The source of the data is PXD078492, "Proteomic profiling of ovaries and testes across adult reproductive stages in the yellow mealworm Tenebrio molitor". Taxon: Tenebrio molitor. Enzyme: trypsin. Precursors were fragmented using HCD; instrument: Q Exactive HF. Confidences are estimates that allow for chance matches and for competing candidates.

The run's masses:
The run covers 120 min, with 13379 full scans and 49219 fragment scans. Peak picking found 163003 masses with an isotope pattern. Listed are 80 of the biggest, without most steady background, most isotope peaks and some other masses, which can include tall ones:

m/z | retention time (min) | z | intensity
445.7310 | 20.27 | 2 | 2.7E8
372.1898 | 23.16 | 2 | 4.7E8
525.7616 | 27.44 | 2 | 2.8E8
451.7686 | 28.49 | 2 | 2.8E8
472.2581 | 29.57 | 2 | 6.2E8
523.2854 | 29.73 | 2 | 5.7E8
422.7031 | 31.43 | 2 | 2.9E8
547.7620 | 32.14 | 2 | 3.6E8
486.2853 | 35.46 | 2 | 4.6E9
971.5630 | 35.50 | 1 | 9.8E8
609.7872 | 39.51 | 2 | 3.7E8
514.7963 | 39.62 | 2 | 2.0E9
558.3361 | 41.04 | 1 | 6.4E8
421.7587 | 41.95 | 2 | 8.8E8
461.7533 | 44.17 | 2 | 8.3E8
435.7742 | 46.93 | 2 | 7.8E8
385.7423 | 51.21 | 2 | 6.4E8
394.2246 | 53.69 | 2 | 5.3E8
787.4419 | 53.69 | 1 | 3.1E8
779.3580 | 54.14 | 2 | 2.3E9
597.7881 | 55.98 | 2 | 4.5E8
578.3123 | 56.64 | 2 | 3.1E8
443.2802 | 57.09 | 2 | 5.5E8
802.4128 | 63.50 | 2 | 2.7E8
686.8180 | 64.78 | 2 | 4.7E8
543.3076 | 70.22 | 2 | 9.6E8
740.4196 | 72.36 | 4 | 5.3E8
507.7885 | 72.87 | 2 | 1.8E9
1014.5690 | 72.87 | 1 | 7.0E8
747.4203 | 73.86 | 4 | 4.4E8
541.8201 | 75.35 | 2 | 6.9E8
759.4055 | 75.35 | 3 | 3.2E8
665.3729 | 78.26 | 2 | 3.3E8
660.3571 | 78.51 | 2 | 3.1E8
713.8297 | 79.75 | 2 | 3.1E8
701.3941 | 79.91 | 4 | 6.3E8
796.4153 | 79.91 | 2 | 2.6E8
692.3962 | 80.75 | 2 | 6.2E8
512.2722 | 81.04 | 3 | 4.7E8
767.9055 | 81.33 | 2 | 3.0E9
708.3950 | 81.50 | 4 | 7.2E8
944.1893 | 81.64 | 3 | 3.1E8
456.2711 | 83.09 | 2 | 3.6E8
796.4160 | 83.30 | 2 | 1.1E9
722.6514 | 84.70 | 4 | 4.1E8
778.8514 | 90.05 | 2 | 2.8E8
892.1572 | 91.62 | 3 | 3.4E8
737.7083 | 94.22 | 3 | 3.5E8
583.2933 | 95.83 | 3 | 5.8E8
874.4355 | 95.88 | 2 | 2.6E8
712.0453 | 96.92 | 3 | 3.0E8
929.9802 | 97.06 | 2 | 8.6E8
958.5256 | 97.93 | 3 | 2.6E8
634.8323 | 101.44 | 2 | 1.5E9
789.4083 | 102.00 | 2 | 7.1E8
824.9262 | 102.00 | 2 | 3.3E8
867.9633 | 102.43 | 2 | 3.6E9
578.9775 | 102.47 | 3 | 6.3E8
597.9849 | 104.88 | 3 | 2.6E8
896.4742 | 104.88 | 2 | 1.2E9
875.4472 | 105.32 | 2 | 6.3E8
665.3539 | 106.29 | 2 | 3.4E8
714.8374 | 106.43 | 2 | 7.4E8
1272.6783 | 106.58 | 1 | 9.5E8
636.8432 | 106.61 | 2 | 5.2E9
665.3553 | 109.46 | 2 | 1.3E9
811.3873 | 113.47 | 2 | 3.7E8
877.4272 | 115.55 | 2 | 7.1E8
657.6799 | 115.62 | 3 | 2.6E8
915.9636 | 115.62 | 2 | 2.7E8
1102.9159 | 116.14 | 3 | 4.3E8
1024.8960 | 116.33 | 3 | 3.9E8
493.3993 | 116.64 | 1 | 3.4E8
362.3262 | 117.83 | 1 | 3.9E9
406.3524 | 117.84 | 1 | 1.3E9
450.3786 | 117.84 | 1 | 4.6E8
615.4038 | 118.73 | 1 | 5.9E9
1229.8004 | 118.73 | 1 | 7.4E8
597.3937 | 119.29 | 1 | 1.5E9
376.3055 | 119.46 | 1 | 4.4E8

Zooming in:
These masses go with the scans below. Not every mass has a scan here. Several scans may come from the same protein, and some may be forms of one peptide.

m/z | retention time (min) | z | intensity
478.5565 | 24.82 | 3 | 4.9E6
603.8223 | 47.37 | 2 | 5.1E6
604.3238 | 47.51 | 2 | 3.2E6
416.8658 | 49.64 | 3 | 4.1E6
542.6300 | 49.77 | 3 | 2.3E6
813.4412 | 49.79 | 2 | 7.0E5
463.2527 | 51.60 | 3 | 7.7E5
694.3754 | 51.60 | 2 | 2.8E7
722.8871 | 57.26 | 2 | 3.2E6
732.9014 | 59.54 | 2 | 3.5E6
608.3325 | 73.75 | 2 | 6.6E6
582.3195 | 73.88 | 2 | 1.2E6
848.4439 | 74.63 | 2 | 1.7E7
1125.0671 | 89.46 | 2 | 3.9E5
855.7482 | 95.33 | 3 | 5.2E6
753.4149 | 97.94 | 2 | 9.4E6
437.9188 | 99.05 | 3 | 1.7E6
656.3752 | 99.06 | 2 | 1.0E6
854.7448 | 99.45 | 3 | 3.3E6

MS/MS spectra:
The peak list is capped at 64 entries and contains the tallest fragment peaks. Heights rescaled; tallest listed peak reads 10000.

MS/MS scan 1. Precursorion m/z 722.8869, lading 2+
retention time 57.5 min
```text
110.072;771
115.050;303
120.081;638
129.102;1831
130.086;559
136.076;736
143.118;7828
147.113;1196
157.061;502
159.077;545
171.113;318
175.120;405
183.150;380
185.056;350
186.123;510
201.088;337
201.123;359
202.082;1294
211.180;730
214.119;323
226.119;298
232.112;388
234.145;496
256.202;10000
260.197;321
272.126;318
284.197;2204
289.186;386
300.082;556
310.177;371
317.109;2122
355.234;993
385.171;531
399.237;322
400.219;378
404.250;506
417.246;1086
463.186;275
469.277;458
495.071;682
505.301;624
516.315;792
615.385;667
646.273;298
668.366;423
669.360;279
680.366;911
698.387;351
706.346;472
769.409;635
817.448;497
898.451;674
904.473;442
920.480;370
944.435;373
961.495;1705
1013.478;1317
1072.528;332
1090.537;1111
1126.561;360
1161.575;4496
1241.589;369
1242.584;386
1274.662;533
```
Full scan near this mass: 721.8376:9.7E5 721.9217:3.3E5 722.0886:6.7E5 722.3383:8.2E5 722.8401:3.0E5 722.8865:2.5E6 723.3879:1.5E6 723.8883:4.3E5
Hits:
#1 (cam)-LIAEGSSDVVQAAK, 0.85
#2 another sequence or form, 0.15
Source protein: Uncharacterized protein (GEV33_009309, A0A8J6HF14)
Assigned peaks:
m/z 147.11: y1
m/z 289.19: y3
m/z 417.25: y4
m/z 516.32: y5
m/z 615.39: y6
m/z 817.45: y8
m/z 904.47: y9
m/z 961.50: y10
m/z 1090.54: y11
m/z 1161.58: y12
m/z 1274.66: y13
m/z 171.11: b1
m/z 284.20: b2
m/z 355.23: b3
m/z 129.10: y1-18
m/z 130.09: y1-17
m/z 201.12: y2-17
m/z 399.24: y4-18
m/z 400.22: y4-17
m/z 1072.53: y11-18
m/z 143.12: a1
m/z 256.20: a2
m/z 201.09: internal AE

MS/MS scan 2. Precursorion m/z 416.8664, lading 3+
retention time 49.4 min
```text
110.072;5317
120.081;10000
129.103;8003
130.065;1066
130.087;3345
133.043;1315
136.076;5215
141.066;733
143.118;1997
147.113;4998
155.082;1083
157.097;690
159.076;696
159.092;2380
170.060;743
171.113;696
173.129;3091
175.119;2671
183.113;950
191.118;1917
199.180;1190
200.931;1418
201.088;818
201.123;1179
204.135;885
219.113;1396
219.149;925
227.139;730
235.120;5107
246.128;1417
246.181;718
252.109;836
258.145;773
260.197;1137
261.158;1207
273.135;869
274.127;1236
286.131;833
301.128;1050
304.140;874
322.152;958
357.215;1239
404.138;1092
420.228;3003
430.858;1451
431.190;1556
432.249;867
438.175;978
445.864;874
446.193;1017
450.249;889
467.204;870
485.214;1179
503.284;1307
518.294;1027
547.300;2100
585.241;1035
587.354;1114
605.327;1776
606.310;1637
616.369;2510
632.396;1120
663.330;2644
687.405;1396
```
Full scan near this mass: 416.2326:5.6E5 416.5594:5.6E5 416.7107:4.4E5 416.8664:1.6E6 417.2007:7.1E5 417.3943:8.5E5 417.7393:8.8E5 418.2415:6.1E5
Hits: no reliable match

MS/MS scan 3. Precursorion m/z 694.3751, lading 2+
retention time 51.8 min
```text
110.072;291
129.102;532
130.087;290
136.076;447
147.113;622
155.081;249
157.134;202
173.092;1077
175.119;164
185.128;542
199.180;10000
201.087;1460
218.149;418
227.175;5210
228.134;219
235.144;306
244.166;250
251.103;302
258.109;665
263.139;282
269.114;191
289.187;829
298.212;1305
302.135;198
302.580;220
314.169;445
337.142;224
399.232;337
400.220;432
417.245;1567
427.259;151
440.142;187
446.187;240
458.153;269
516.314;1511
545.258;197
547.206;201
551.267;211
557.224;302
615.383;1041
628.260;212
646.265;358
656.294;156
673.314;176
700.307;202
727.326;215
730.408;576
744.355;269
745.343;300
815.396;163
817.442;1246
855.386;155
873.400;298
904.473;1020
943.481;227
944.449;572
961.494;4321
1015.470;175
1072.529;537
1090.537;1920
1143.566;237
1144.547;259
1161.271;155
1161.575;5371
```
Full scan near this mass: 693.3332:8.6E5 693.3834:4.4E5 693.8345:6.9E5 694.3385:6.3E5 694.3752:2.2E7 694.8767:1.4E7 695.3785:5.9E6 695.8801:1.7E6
Against scan 1, the neutral mass is about 57.02 Da lighter. Recurring here: scan 1's y4, y5, y6, y8, y9, y10, y11 and y12. Moved by the same mass: scan 1's b2 to 227.18, b3 to 298.21.
Hits:
#1 LIAEGSSDVVQAAK, 0.99
Source protein: Uncharacterized protein (GEV33_009309, A0A8J6HF14)
Assigned peaks:
m/z 147.11: y1
m/z 218.15: y2
m/z 289.19: y3
m/z 417.25: y4
m/z 516.31: y5
m/z 615.38: y6
m/z 730.41: y7
m/z 817.44: y8
m/z 904.47: y9
m/z 961.49: y10
m/z 1090.54: y11
m/z 1161.58: y12
m/z 227.18: b2
m/z 298.21: b3
m/z 427.26: b4
m/z 129.10: y1-18
m/z 130.09: y1-17
m/z 399.23: y4-18
m/z 400.22: y4-17
m/z 943.48: y10-18
m/z 1072.53: y11-18
m/z 1143.57: y12-18
m/z 1144.55: y12-17
m/z 199.18: a2
m/z 157.13: internal IA-28
m/z 173.09: internal AE-28
m/z 185.13: internal IA
m/z 201.09: internal AE
m/z 228.13: internal VQ
m/z 258.11: internal AEG
m/z 302.14: internal SDV
m/z 314.17: internal IAE

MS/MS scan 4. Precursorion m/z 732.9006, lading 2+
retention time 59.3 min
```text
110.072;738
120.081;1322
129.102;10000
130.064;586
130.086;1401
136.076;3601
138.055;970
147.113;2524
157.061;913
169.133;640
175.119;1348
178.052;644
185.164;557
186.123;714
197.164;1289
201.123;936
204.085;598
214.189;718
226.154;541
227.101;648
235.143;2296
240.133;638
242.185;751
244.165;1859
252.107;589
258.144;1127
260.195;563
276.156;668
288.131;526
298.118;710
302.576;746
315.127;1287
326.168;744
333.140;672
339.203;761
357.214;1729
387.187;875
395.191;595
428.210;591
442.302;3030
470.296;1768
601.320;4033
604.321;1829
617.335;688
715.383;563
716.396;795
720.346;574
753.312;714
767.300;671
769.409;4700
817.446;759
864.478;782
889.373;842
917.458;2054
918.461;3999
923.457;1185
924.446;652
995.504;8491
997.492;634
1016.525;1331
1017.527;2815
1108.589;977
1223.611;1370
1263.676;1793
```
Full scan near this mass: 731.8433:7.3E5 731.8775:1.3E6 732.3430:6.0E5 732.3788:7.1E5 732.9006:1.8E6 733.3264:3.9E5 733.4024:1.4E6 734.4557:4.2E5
Hits:
#1 KIDIPEPAPVEEK, 0.99
Source protein: Uncharacterized protein (GEV33_009309, A0A8J6HF14)
Assigned peaks:
m/z 147.11: y1
m/z 276.16: y2
m/z 601.32: y5
m/z 769.41: y7
m/z 995.50: y9
m/z 1108.59: y10
m/z 1223.61: y11
m/z 242.19: b2
m/z 357.21: b3
m/z 470.30: b4
m/z 864.48: b8
m/z 129.10: y1-18
m/z 130.09: y1-17
m/z 258.14: y2-18
m/z 387.19: y3-18
m/z 339.20: b3-18
m/z 214.19: a2
m/z 442.30: a4
m/z 326.17: internal DIP
m/z 395.19: internal PEPA

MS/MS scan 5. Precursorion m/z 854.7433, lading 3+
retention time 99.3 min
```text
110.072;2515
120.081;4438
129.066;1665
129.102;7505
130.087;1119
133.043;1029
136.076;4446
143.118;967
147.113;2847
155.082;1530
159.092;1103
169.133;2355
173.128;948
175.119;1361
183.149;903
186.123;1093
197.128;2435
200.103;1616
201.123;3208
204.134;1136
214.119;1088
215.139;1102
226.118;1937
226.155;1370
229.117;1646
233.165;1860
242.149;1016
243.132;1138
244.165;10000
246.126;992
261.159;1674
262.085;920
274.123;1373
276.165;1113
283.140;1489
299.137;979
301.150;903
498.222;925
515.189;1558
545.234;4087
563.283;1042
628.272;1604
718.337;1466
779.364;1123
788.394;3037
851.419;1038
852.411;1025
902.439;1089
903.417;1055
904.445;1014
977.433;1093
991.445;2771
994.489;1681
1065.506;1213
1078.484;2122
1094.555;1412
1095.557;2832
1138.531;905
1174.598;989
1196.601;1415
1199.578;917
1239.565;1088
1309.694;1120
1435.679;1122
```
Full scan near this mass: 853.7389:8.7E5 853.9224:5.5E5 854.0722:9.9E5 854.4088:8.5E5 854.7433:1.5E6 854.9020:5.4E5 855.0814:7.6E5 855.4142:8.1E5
Hits:
#1 AGATC(cam)IGILEHDGSIYNPQGFDPK as its M+2 isotope, 0.90
Source protein: glutamate dehydrogenase [NAD(P)(+)] (GEV33_007337, A0A8J6LB64)
Assigned peaks:
m/z 147.11: y1
m/z 244.17: y2
m/z 563.28: y5
m/z 788.39: y7
m/z 902.44: y8
m/z 1065.51: y9
m/z 129.07: b2
m/z 200.10: b3
m/z 301.15: b4
m/z 129.10: y1-18
m/z 130.09: y1-17
m/z 226.16: y2-18
m/z 283.14: b4-18
m/z 545.23: internal PQGFD
m/z 110.07: imm. H
m/z 120.08: imm. F
m/z 133.04: imm. C(cam)
m/z 136.08: imm. Y

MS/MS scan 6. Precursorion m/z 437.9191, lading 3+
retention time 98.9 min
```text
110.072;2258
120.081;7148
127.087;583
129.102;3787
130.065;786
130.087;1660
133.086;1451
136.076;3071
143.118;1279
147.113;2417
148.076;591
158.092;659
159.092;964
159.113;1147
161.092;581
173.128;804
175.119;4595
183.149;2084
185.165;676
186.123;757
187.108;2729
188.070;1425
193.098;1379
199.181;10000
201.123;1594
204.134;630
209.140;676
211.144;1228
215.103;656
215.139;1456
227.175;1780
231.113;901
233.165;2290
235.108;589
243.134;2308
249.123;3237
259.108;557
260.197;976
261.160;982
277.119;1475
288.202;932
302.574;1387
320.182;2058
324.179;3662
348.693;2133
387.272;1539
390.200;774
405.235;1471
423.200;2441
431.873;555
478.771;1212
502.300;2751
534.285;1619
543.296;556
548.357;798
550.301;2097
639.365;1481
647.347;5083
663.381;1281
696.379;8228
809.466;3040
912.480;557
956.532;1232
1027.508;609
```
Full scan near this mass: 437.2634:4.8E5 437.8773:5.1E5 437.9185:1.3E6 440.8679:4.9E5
Hits:
#1 LLEFLGHDVLR, 0.99
Source protein: Probable arginine--tRNA ligase, cytoplasmic (GEV33_013414, A0A8J6L7E0)
Assigned peaks:
m/z 175.12: y1
m/z 288.20: y2
m/z 387.27: y3
m/z 502.30: y4
m/z 639.37: y5
m/z 320.18: y5^2
m/z 696.38: y6
m/z 348.69: y6^2
m/z 809.47: y7
m/z 405.24: y7^2
m/z 956.53: y8
m/z 478.77: y8^2
m/z 543.30: y9^2
m/z 227.18: b2
m/z 158.09: y1-17
m/z 534.29: y9-18^2
m/z 199.18: a2
m/z 187.11: internal DV-28
m/z 215.10: internal DV
m/z 215.14: internal LE-28
m/z 233.17: internal FL-28
m/z 243.13: internal LE
m/z 249.12: internal EF-28
m/z 259.11: internal EF-18
m/z 261.16: internal FL
m/z 277.12: internal EF
m/z 390.20: internal LEF
m/z 423.20: internal LGHD
m/z 110.07: imm. H
m/z 120.08: imm. F

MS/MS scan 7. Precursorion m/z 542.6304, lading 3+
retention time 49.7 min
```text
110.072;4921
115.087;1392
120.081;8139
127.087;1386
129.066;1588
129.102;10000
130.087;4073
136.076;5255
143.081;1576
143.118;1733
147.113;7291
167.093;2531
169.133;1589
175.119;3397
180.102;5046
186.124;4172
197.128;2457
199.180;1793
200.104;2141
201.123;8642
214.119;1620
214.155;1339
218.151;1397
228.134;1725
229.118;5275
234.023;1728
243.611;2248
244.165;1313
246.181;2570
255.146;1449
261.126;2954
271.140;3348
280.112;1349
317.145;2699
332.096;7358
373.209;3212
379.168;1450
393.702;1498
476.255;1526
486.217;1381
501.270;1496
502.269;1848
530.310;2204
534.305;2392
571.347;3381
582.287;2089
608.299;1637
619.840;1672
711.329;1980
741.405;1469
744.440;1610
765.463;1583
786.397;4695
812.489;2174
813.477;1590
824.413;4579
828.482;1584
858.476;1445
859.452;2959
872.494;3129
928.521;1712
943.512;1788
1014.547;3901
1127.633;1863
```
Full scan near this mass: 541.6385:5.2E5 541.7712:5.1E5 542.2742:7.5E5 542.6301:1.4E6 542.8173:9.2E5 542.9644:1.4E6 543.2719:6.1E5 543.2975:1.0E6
Hits:
#1 VEAAQIADEKPVEVK, 0.99
Source protein: Uncharacterized protein (GEV33_009309, A0A8J6HF14)
Assigned peaks:
m/z 147.11: y1
m/z 246.18: y2
m/z 571.35: y5
m/z 828.48: y7
m/z 943.51: y8
m/z 1014.55: y9
m/z 1127.63: y10
m/z 229.12: b2
m/z 129.10: y1-18
m/z 130.09: y1-17
m/z 619.84: y11-17^2
m/z 201.12: a2
m/z 271.14: internal AAQ

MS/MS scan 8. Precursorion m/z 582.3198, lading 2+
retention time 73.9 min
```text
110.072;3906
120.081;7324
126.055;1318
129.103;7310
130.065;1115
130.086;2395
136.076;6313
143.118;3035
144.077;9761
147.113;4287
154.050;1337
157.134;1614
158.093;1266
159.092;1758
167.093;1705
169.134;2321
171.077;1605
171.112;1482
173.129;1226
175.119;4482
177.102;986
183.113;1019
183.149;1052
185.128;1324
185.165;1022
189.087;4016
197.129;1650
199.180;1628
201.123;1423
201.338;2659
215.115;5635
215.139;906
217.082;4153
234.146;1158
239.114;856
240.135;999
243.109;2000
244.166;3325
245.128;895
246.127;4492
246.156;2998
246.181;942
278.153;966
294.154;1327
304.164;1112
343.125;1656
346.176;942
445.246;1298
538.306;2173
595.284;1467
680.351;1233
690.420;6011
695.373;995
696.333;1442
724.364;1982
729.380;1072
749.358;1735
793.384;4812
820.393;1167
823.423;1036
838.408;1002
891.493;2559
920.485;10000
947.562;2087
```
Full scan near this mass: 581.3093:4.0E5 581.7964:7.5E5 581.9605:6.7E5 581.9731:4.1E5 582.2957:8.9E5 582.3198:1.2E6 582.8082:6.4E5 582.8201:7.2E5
Hits:
#1 SEGSIPFTVVK, 0.90
Source protein: Probable arginine--tRNA ligase, cytoplasmic (GEV33_013414, A0A8J6L7E0)
Assigned peaks:
m/z 147.11: y1
m/z 246.18: y2
m/z 690.42: y6
m/z 947.56: y9
m/z 217.08: b2
m/z 129.10: y1-18
m/z 130.09: y1-17
m/z 343.13: b4-18
m/z 189.09: a2
m/z 346.18: internal PFT
m/z 445.25: internal SIPF
m/z 120.08: imm. F

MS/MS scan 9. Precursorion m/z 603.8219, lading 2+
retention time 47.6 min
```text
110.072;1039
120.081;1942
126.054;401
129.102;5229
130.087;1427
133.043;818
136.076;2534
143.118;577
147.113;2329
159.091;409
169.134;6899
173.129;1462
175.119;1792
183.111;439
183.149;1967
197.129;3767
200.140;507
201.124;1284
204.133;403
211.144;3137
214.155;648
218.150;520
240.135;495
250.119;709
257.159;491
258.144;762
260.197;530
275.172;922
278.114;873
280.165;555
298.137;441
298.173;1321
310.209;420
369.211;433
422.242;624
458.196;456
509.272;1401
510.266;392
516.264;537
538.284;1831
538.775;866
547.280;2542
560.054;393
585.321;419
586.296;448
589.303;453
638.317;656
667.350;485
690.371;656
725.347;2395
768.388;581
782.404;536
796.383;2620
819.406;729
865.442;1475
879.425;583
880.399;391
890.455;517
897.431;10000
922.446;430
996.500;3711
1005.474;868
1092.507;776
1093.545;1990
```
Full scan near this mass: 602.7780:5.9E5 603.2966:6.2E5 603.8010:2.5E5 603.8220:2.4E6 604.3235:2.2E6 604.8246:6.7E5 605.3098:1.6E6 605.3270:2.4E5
Hits:
#1 IPVTASESFQK, 0.99
Source protein: glutamate dehydrogenase [NAD(P)(+)] (GEV33_007337, A0A8J6LB64)
Assigned peaks:
m/z 147.11: y1
m/z 275.17: y2
m/z 422.24: y3
m/z 509.27: y4
m/z 638.32: y5
m/z 725.35: y6
m/z 796.38: y7
m/z 897.43: y8
m/z 996.50: y9
m/z 1093.55: y10
m/z 547.28: y10^2
m/z 211.14: b2
m/z 310.21: b3
m/z 129.10: y1-18
m/z 130.09: y1-17
m/z 257.16: y2-18
m/z 258.14: y2-17
m/z 879.43: y8-18
m/z 880.40: y8-17
m/z 183.15: a2
m/z 169.13: internal PV-28
m/z 197.13: internal PV
m/z 369.21: internal PVTA
m/z 120.08: imm. F
Likely interfering peptide: LSDAETDDVLK [z=2] - b2 201.12, y2 260.20, y6 690.37, y7 819.41, y9 1005.47, y10 1092.51

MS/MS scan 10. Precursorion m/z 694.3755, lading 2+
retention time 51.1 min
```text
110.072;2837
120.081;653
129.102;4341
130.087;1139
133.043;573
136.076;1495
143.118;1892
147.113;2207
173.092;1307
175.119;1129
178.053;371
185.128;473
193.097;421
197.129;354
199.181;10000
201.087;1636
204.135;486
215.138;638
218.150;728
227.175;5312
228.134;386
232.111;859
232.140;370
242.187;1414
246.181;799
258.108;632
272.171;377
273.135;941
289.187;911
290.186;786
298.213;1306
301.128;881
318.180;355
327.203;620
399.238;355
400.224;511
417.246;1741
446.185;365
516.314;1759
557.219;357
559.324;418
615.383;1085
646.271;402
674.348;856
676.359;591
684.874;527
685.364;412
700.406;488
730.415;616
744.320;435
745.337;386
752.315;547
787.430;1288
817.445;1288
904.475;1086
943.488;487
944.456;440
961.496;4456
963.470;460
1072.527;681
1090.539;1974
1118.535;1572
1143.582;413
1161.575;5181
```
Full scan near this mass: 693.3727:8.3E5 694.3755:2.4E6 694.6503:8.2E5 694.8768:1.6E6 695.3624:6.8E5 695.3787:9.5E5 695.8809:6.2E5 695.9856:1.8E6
Same precursor as scan 3. The peaks in common include that scan's y5, y6, y7, y8, y9, y10, y11 and y12.
Hits:
#1 LIAEGSSDVVQAAK, 0.99
Source protein: Uncharacterized protein (GEV33_009309, A0A8J6HF14)
Assigned peaks:
m/z 147.11: y1
m/z 218.15: y2
m/z 289.19: y3
m/z 417.25: y4
m/z 516.31: y5
m/z 615.38: y6
m/z 730.42: y7
m/z 817.45: y8
m/z 904.48: y9
m/z 961.50: y10
m/z 1090.54: y11
m/z 1161.58: y12
m/z 227.18: b2
m/z 298.21: b3
m/z 129.10: y1-18
m/z 130.09: y1-17
m/z 399.24: y4-18
m/z 943.49: y10-18
m/z 1072.53: y11-18
m/z 199.18: a2
m/z 685.36: parent-18^2
m/z 173.09: internal AE-28
m/z 185.13: internal IA
m/z 201.09: internal AE
m/z 228.13: internal VQ
m/z 258.11: internal AEG
m/z 327.20: internal VVQ

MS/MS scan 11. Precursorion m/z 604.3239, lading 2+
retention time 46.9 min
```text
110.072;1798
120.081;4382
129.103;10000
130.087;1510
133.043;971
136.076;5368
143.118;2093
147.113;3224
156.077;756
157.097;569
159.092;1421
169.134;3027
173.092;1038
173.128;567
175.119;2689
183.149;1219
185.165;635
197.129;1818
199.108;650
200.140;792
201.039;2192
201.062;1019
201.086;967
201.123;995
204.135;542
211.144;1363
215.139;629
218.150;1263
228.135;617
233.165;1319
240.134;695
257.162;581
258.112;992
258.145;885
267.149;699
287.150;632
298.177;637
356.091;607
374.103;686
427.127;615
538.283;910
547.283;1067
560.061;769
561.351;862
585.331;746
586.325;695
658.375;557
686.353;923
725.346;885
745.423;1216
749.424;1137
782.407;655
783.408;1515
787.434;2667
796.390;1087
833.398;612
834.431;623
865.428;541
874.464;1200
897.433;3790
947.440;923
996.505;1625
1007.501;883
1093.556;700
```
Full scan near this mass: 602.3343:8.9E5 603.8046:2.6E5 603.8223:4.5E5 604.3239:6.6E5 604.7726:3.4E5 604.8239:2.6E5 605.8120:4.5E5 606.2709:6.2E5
Hits:
#1 IPVTASESFQK as its M+1 isotope, 0.99
Source protein: glutamate dehydrogenase [NAD(P)(+)] (GEV33_007337, A0A8J6LB64)
Assigned peaks:
m/z 147.11: y1
m/z 725.35: y6
m/z 796.39: y7
m/z 897.43: y8
m/z 996.51: y9
m/z 1093.56: y10
m/z 547.28: y10^2
m/z 211.14: b2
m/z 129.10: y1-18
m/z 130.09: y1-17
m/z 257.16: y2-18
m/z 258.15: y2-17
m/z 538.28: y10-18^2
m/z 183.15: a2
m/z 298.18: internal PVT
m/z 120.08: imm. F

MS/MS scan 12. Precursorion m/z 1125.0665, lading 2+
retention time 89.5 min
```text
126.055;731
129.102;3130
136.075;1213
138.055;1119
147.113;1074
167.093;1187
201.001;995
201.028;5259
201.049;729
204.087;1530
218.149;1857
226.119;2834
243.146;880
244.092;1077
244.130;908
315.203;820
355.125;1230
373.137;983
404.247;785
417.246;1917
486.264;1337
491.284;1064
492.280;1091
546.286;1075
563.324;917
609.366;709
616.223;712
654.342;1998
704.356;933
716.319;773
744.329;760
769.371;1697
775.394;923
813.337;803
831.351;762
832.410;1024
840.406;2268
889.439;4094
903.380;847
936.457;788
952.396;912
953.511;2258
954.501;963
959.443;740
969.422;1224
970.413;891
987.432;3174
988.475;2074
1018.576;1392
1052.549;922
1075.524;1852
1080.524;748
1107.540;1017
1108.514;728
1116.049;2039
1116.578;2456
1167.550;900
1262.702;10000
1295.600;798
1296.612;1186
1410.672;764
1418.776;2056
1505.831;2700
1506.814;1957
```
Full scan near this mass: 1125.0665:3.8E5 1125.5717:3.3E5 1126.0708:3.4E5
Hits:
#1 ENEENKSGVPLVIADYSSVAK, 0.99
Source protein: Uncharacterized protein (GEV33_009309, A0A8J6HF14)
Assigned peaks:
m/z 147.11: y1
m/z 218.15: y2
m/z 404.25: y4
m/z 491.28: y5
m/z 654.34: y6
m/z 769.37: y7
m/z 840.41: y8
m/z 953.51: y9
m/z 1052.55: y10
m/z 1262.70: y12
m/z 1418.78: y14
m/z 1505.83: y15
m/z 244.09: b2
m/z 373.14: b3
m/z 616.22: b5
m/z 744.33: b6
m/z 831.35: b7
m/z 987.43: b9
m/z 129.10: y1-18
m/z 936.46: y9-17
m/z 355.13: b3-18
m/z 813.34: b7-18
m/z 969.42: b9-18
m/z 970.41: b9-17
m/z 716.32: a6
m/z 959.44: a9
m/z 1116.05: parent-18^2
m/z 226.12: internal SGV-18
m/z 243.15: internal NK
m/z 244.13: internal SGV
m/z 136.08: imm. Y

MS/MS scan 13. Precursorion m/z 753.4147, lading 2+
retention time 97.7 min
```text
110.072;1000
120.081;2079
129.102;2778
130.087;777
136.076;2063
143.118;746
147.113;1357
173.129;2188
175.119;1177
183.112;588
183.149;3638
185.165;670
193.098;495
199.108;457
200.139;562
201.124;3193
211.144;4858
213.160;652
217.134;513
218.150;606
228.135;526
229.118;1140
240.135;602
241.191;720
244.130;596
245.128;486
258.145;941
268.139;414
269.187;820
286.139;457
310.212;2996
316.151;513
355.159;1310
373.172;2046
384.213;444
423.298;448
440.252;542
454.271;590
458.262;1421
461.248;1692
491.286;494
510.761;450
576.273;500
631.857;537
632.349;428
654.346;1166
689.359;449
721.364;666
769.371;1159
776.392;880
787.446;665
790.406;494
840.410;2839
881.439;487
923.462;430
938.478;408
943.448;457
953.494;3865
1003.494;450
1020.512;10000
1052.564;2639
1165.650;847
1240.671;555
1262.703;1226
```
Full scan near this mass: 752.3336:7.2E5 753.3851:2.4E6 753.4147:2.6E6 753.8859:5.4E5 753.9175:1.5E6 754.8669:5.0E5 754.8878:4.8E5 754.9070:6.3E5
Against scan 12, this peptide measures about 743.30 Da lighter. Recurring here: that scan's y2, y5, y6, y7, y8, y9, y10 and y12. Shifted by that mass: that scan's b9 to 244.13 (b3 here).
Hits:
#1 SGVPLVIADYSSVAK, 0.99
Source protein: Uncharacterized protein (GEV33_009309, A0A8J6HF14)
Assigned peaks:
m/z 147.11: y1
m/z 218.15: y2
m/z 491.29: y5
m/z 654.35: y6
m/z 769.37: y7
m/z 840.41: y8
m/z 953.49: y9
m/z 1052.56: y10
m/z 1165.65: y11
m/z 1262.70: y12
m/z 631.86: y12^2
m/z 244.13: b3
m/z 454.27: b5
m/z 129.10: y1-18
m/z 130.09: y1-17
m/z 200.14: y2-18
m/z 201.12: y2-17
m/z 240.14: internal SVA-18
m/z 258.15: internal SVA
m/z 310.21: internal VPL
m/z 423.30: internal PLVI
m/z 136.08: imm. Y
Likely interfering peptide: SLDGIPFTVDATNR [z=2] - y1 175.12, b3 316.15, b4 373.17, y4 461.25, y5 576.27, y7 776.39, y8 923.46, y9 1020.51

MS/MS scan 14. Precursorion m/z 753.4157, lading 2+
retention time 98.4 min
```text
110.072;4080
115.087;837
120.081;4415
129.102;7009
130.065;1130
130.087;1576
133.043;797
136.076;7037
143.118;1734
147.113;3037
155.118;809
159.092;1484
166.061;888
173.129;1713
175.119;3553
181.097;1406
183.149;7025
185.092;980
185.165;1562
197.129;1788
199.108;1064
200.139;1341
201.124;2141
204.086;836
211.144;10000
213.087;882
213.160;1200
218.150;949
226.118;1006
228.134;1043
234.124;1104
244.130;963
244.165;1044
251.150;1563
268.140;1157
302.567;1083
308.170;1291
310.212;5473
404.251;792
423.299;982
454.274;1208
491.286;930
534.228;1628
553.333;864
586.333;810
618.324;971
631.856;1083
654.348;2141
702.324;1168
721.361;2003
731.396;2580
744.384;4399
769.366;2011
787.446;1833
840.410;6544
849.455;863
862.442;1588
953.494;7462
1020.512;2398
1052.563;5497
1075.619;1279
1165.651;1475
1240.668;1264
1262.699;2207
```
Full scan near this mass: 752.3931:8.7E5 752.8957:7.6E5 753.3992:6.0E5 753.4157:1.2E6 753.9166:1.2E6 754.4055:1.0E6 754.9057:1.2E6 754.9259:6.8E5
Same precursor as scan 13. The peaks in common include scan 13's y6, y7, y8, y9, y10, y11, y12 and y12^2.
Hits:
#1 SGVPLVIADYSSVAK, 0.99
Source protein: Uncharacterized protein (GEV33_009309, A0A8J6HF14)
Assigned peaks:
m/z 147.11: y1
m/z 218.15: y2
m/z 404.25: y4
m/z 491.29: y5
m/z 654.35: y6
m/z 769.37: y7
m/z 840.41: y8
m/z 953.49: y9
m/z 1052.56: y10
m/z 1165.65: y11
m/z 1262.70: y12
m/z 631.86: y12^2
m/z 244.13: b3
m/z 553.33: b6
m/z 129.10: y1-18
m/z 130.09: y1-17
m/z 200.14: y2-18
m/z 201.12: y2-17
m/z 226.12: b3-18
m/z 310.21: internal VPL
m/z 423.30: internal PLVI
m/z 136.08: imm. Y

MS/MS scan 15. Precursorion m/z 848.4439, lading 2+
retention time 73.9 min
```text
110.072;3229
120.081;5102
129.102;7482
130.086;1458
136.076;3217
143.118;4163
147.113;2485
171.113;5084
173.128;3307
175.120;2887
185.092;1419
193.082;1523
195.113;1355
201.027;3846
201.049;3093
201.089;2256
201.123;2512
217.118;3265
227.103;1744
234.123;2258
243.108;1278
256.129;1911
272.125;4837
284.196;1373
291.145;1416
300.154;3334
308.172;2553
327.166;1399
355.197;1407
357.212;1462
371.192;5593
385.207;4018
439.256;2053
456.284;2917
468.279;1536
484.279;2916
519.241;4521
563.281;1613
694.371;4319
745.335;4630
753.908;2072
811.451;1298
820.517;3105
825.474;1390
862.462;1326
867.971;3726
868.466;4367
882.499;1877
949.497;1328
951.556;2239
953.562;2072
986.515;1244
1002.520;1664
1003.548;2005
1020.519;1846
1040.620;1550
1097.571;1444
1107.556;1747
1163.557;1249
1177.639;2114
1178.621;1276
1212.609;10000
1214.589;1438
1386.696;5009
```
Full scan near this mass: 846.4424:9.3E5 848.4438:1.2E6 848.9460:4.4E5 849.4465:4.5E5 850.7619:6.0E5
Hits:
#1 VAEALPEKLPEPASASS, 0.99
Source protein: Uncharacterized protein (GEV33_009309, A0A8J6HF14)
Assigned peaks:
m/z 193.08: y2
m/z 519.24: y6
m/z 745.34: y8
m/z 986.52: y10
m/z 1212.61: y12
m/z 171.11: b2
m/z 300.15: b3
m/z 371.19: b4
m/z 484.28: b5
m/z 951.56: b9
m/z 1177.64: b11
m/z 143.12: a2
m/z 456.28: a5
m/z 256.13: internal PAS
m/z 272.13: internal AEA
m/z 327.17: internal PASA
m/z 355.20: internal PEK
m/z 385.21: internal AEAL
m/z 468.28: internal LPEK

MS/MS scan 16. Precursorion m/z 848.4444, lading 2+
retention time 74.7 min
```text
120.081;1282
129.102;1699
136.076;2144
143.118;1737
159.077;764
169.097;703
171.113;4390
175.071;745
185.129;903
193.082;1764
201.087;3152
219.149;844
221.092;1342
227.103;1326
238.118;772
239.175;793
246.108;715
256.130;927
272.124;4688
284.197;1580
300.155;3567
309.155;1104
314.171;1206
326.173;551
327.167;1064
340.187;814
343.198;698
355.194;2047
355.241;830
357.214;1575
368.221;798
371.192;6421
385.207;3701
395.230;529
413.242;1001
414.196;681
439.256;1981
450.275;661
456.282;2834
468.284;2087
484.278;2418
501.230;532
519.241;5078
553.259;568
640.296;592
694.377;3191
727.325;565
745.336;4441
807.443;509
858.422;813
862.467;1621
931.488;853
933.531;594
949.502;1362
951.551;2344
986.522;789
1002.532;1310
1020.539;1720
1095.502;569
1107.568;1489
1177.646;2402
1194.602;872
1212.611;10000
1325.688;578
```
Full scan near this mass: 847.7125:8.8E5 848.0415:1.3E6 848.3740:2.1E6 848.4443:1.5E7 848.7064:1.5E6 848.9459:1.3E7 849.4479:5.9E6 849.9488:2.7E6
Same precursor as scan 15. Recurring here: that scan's b5, b9, b11, y2, y6, y8, y10 and y12.
Hits:
#1 VAEALPEKLPEPASASS, 0.99
Source protein: Uncharacterized protein (GEV33_009309, A0A8J6HF14)
Assigned peaks:
m/z 193.08: y2
m/z 519.24: y6
m/z 745.34: y8
m/z 858.42: y9
m/z 986.52: y10
m/z 1212.61: y12
m/z 1325.69: y13
m/z 171.11: b2
m/z 300.16: b3
m/z 371.19: b4
m/z 484.28: b5
m/z 951.55: b9
m/z 1177.65: b11
m/z 175.07: y2-18
m/z 246.11: y3-18
m/z 501.23: y6-18
m/z 727.33: y8-18
m/z 1194.60: y12-18
m/z 143.12: a2
m/z 343.20: a4
m/z 456.28: a5
m/z 159.08: internal AS
m/z 169.10: internal PA
m/z 185.13: internal AL
m/z 201.09: internal AE
m/z 227.10: internal PE
m/z 238.12: internal PAS-18
m/z 256.13: internal PAS
m/z 272.12: internal AEA
m/z 314.17: internal EAL
m/z 327.17: internal PASA
m/z 340.19: internal LPE
m/z 385.21: internal AEAL
m/z 414.20: internal PASAS
m/z 468.28: internal LPEK
m/z 553.26: internal PEPASA
m/z 694.38: internal PEKLPE

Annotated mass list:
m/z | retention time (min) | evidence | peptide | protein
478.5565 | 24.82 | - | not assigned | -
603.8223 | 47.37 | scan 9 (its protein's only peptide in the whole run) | IPVTASESFQK | glutamate dehydrogenase [NAD(P)(+)] (A0A8J6LB64) (rests on one peptide)
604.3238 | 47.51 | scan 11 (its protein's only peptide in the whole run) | IPVTASESFQK as its M+1 isotope | glutamate dehydrogenase [NAD(P)(+)] (A0A8J6LB64) (rests on one peptide)
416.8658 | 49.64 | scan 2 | not assigned | -
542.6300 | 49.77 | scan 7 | VEAAQIADEKPVEVK | Uncharacterized protein (A0A8J6HF14)
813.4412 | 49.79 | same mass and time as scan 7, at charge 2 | VEAAQIADEKPVEVK | Uncharacterized protein (A0A8J6HF14)
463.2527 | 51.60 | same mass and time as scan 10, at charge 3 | LIAEGSSDVVQAAK | Uncharacterized protein (A0A8J6HF14)
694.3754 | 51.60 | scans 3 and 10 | LIAEGSSDVVQAAK | Uncharacterized protein (A0A8J6HF14)
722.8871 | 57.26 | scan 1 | (cam)-LIAEGSSDVVQAAK | Uncharacterized protein (A0A8J6HF14)
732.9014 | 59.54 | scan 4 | KIDIPEPAPVEEK | Uncharacterized protein (A0A8J6HF14)
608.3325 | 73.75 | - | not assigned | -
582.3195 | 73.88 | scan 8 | SEGSIPFTVVK | Probable arginine--tRNA ligase, cytoplasmic (A0A8J6L7E0)
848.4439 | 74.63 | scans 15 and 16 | VAEALPEKLPEPASASS | Uncharacterized protein (A0A8J6HF14)
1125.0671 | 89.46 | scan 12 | ENEENKSGVPLVIADYSSVAK | Uncharacterized protein (A0A8J6HF14)
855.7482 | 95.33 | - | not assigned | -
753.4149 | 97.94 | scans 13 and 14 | SGVPLVIADYSSVAK | Uncharacterized protein (A0A8J6HF14)
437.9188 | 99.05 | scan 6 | LLEFLGHDVLR | Probable arginine--tRNA ligase, cytoplasmic (A0A8J6L7E0)
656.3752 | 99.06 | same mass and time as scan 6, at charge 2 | LLEFLGHDVLR | Probable arginine--tRNA ligase, cytoplasmic (A0A8J6L7E0)
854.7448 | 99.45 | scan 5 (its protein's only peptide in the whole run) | AGATC(cam)IGILEHDGSIYNPQGFDPK as its M+2 isotope | glutamate dehydrogenase [NAD(P)(+)] (A0A8J6LB64) (rests on one peptide)

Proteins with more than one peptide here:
- Scans 1, 3, 4, 7, 10, 12, 13, 14, 15 and 16: 6 peptides of Uncharacterized protein (GEV33_009309, A0A8J6HF14). These scans cover residues 20-40, 157-169, 179-192, 253-267 and 324-340 of its 340 residues.
- Scans 5, 9 and 11: 2 peptides of glutamate dehydrogenase [NAD(P)(+)] (GEV33_007337, A0A8J6LB64). These scans cover residues 7-30 and 187-197 of its 234 residues.
- Scans 6 and 8: 2 peptides of Probable arginine--tRNA ligase, cytoplasmic (GEV33_013414, A0A8J6L7E0). These scans cover residues 1751-1761 and 1896-1906 of its 2187 residues.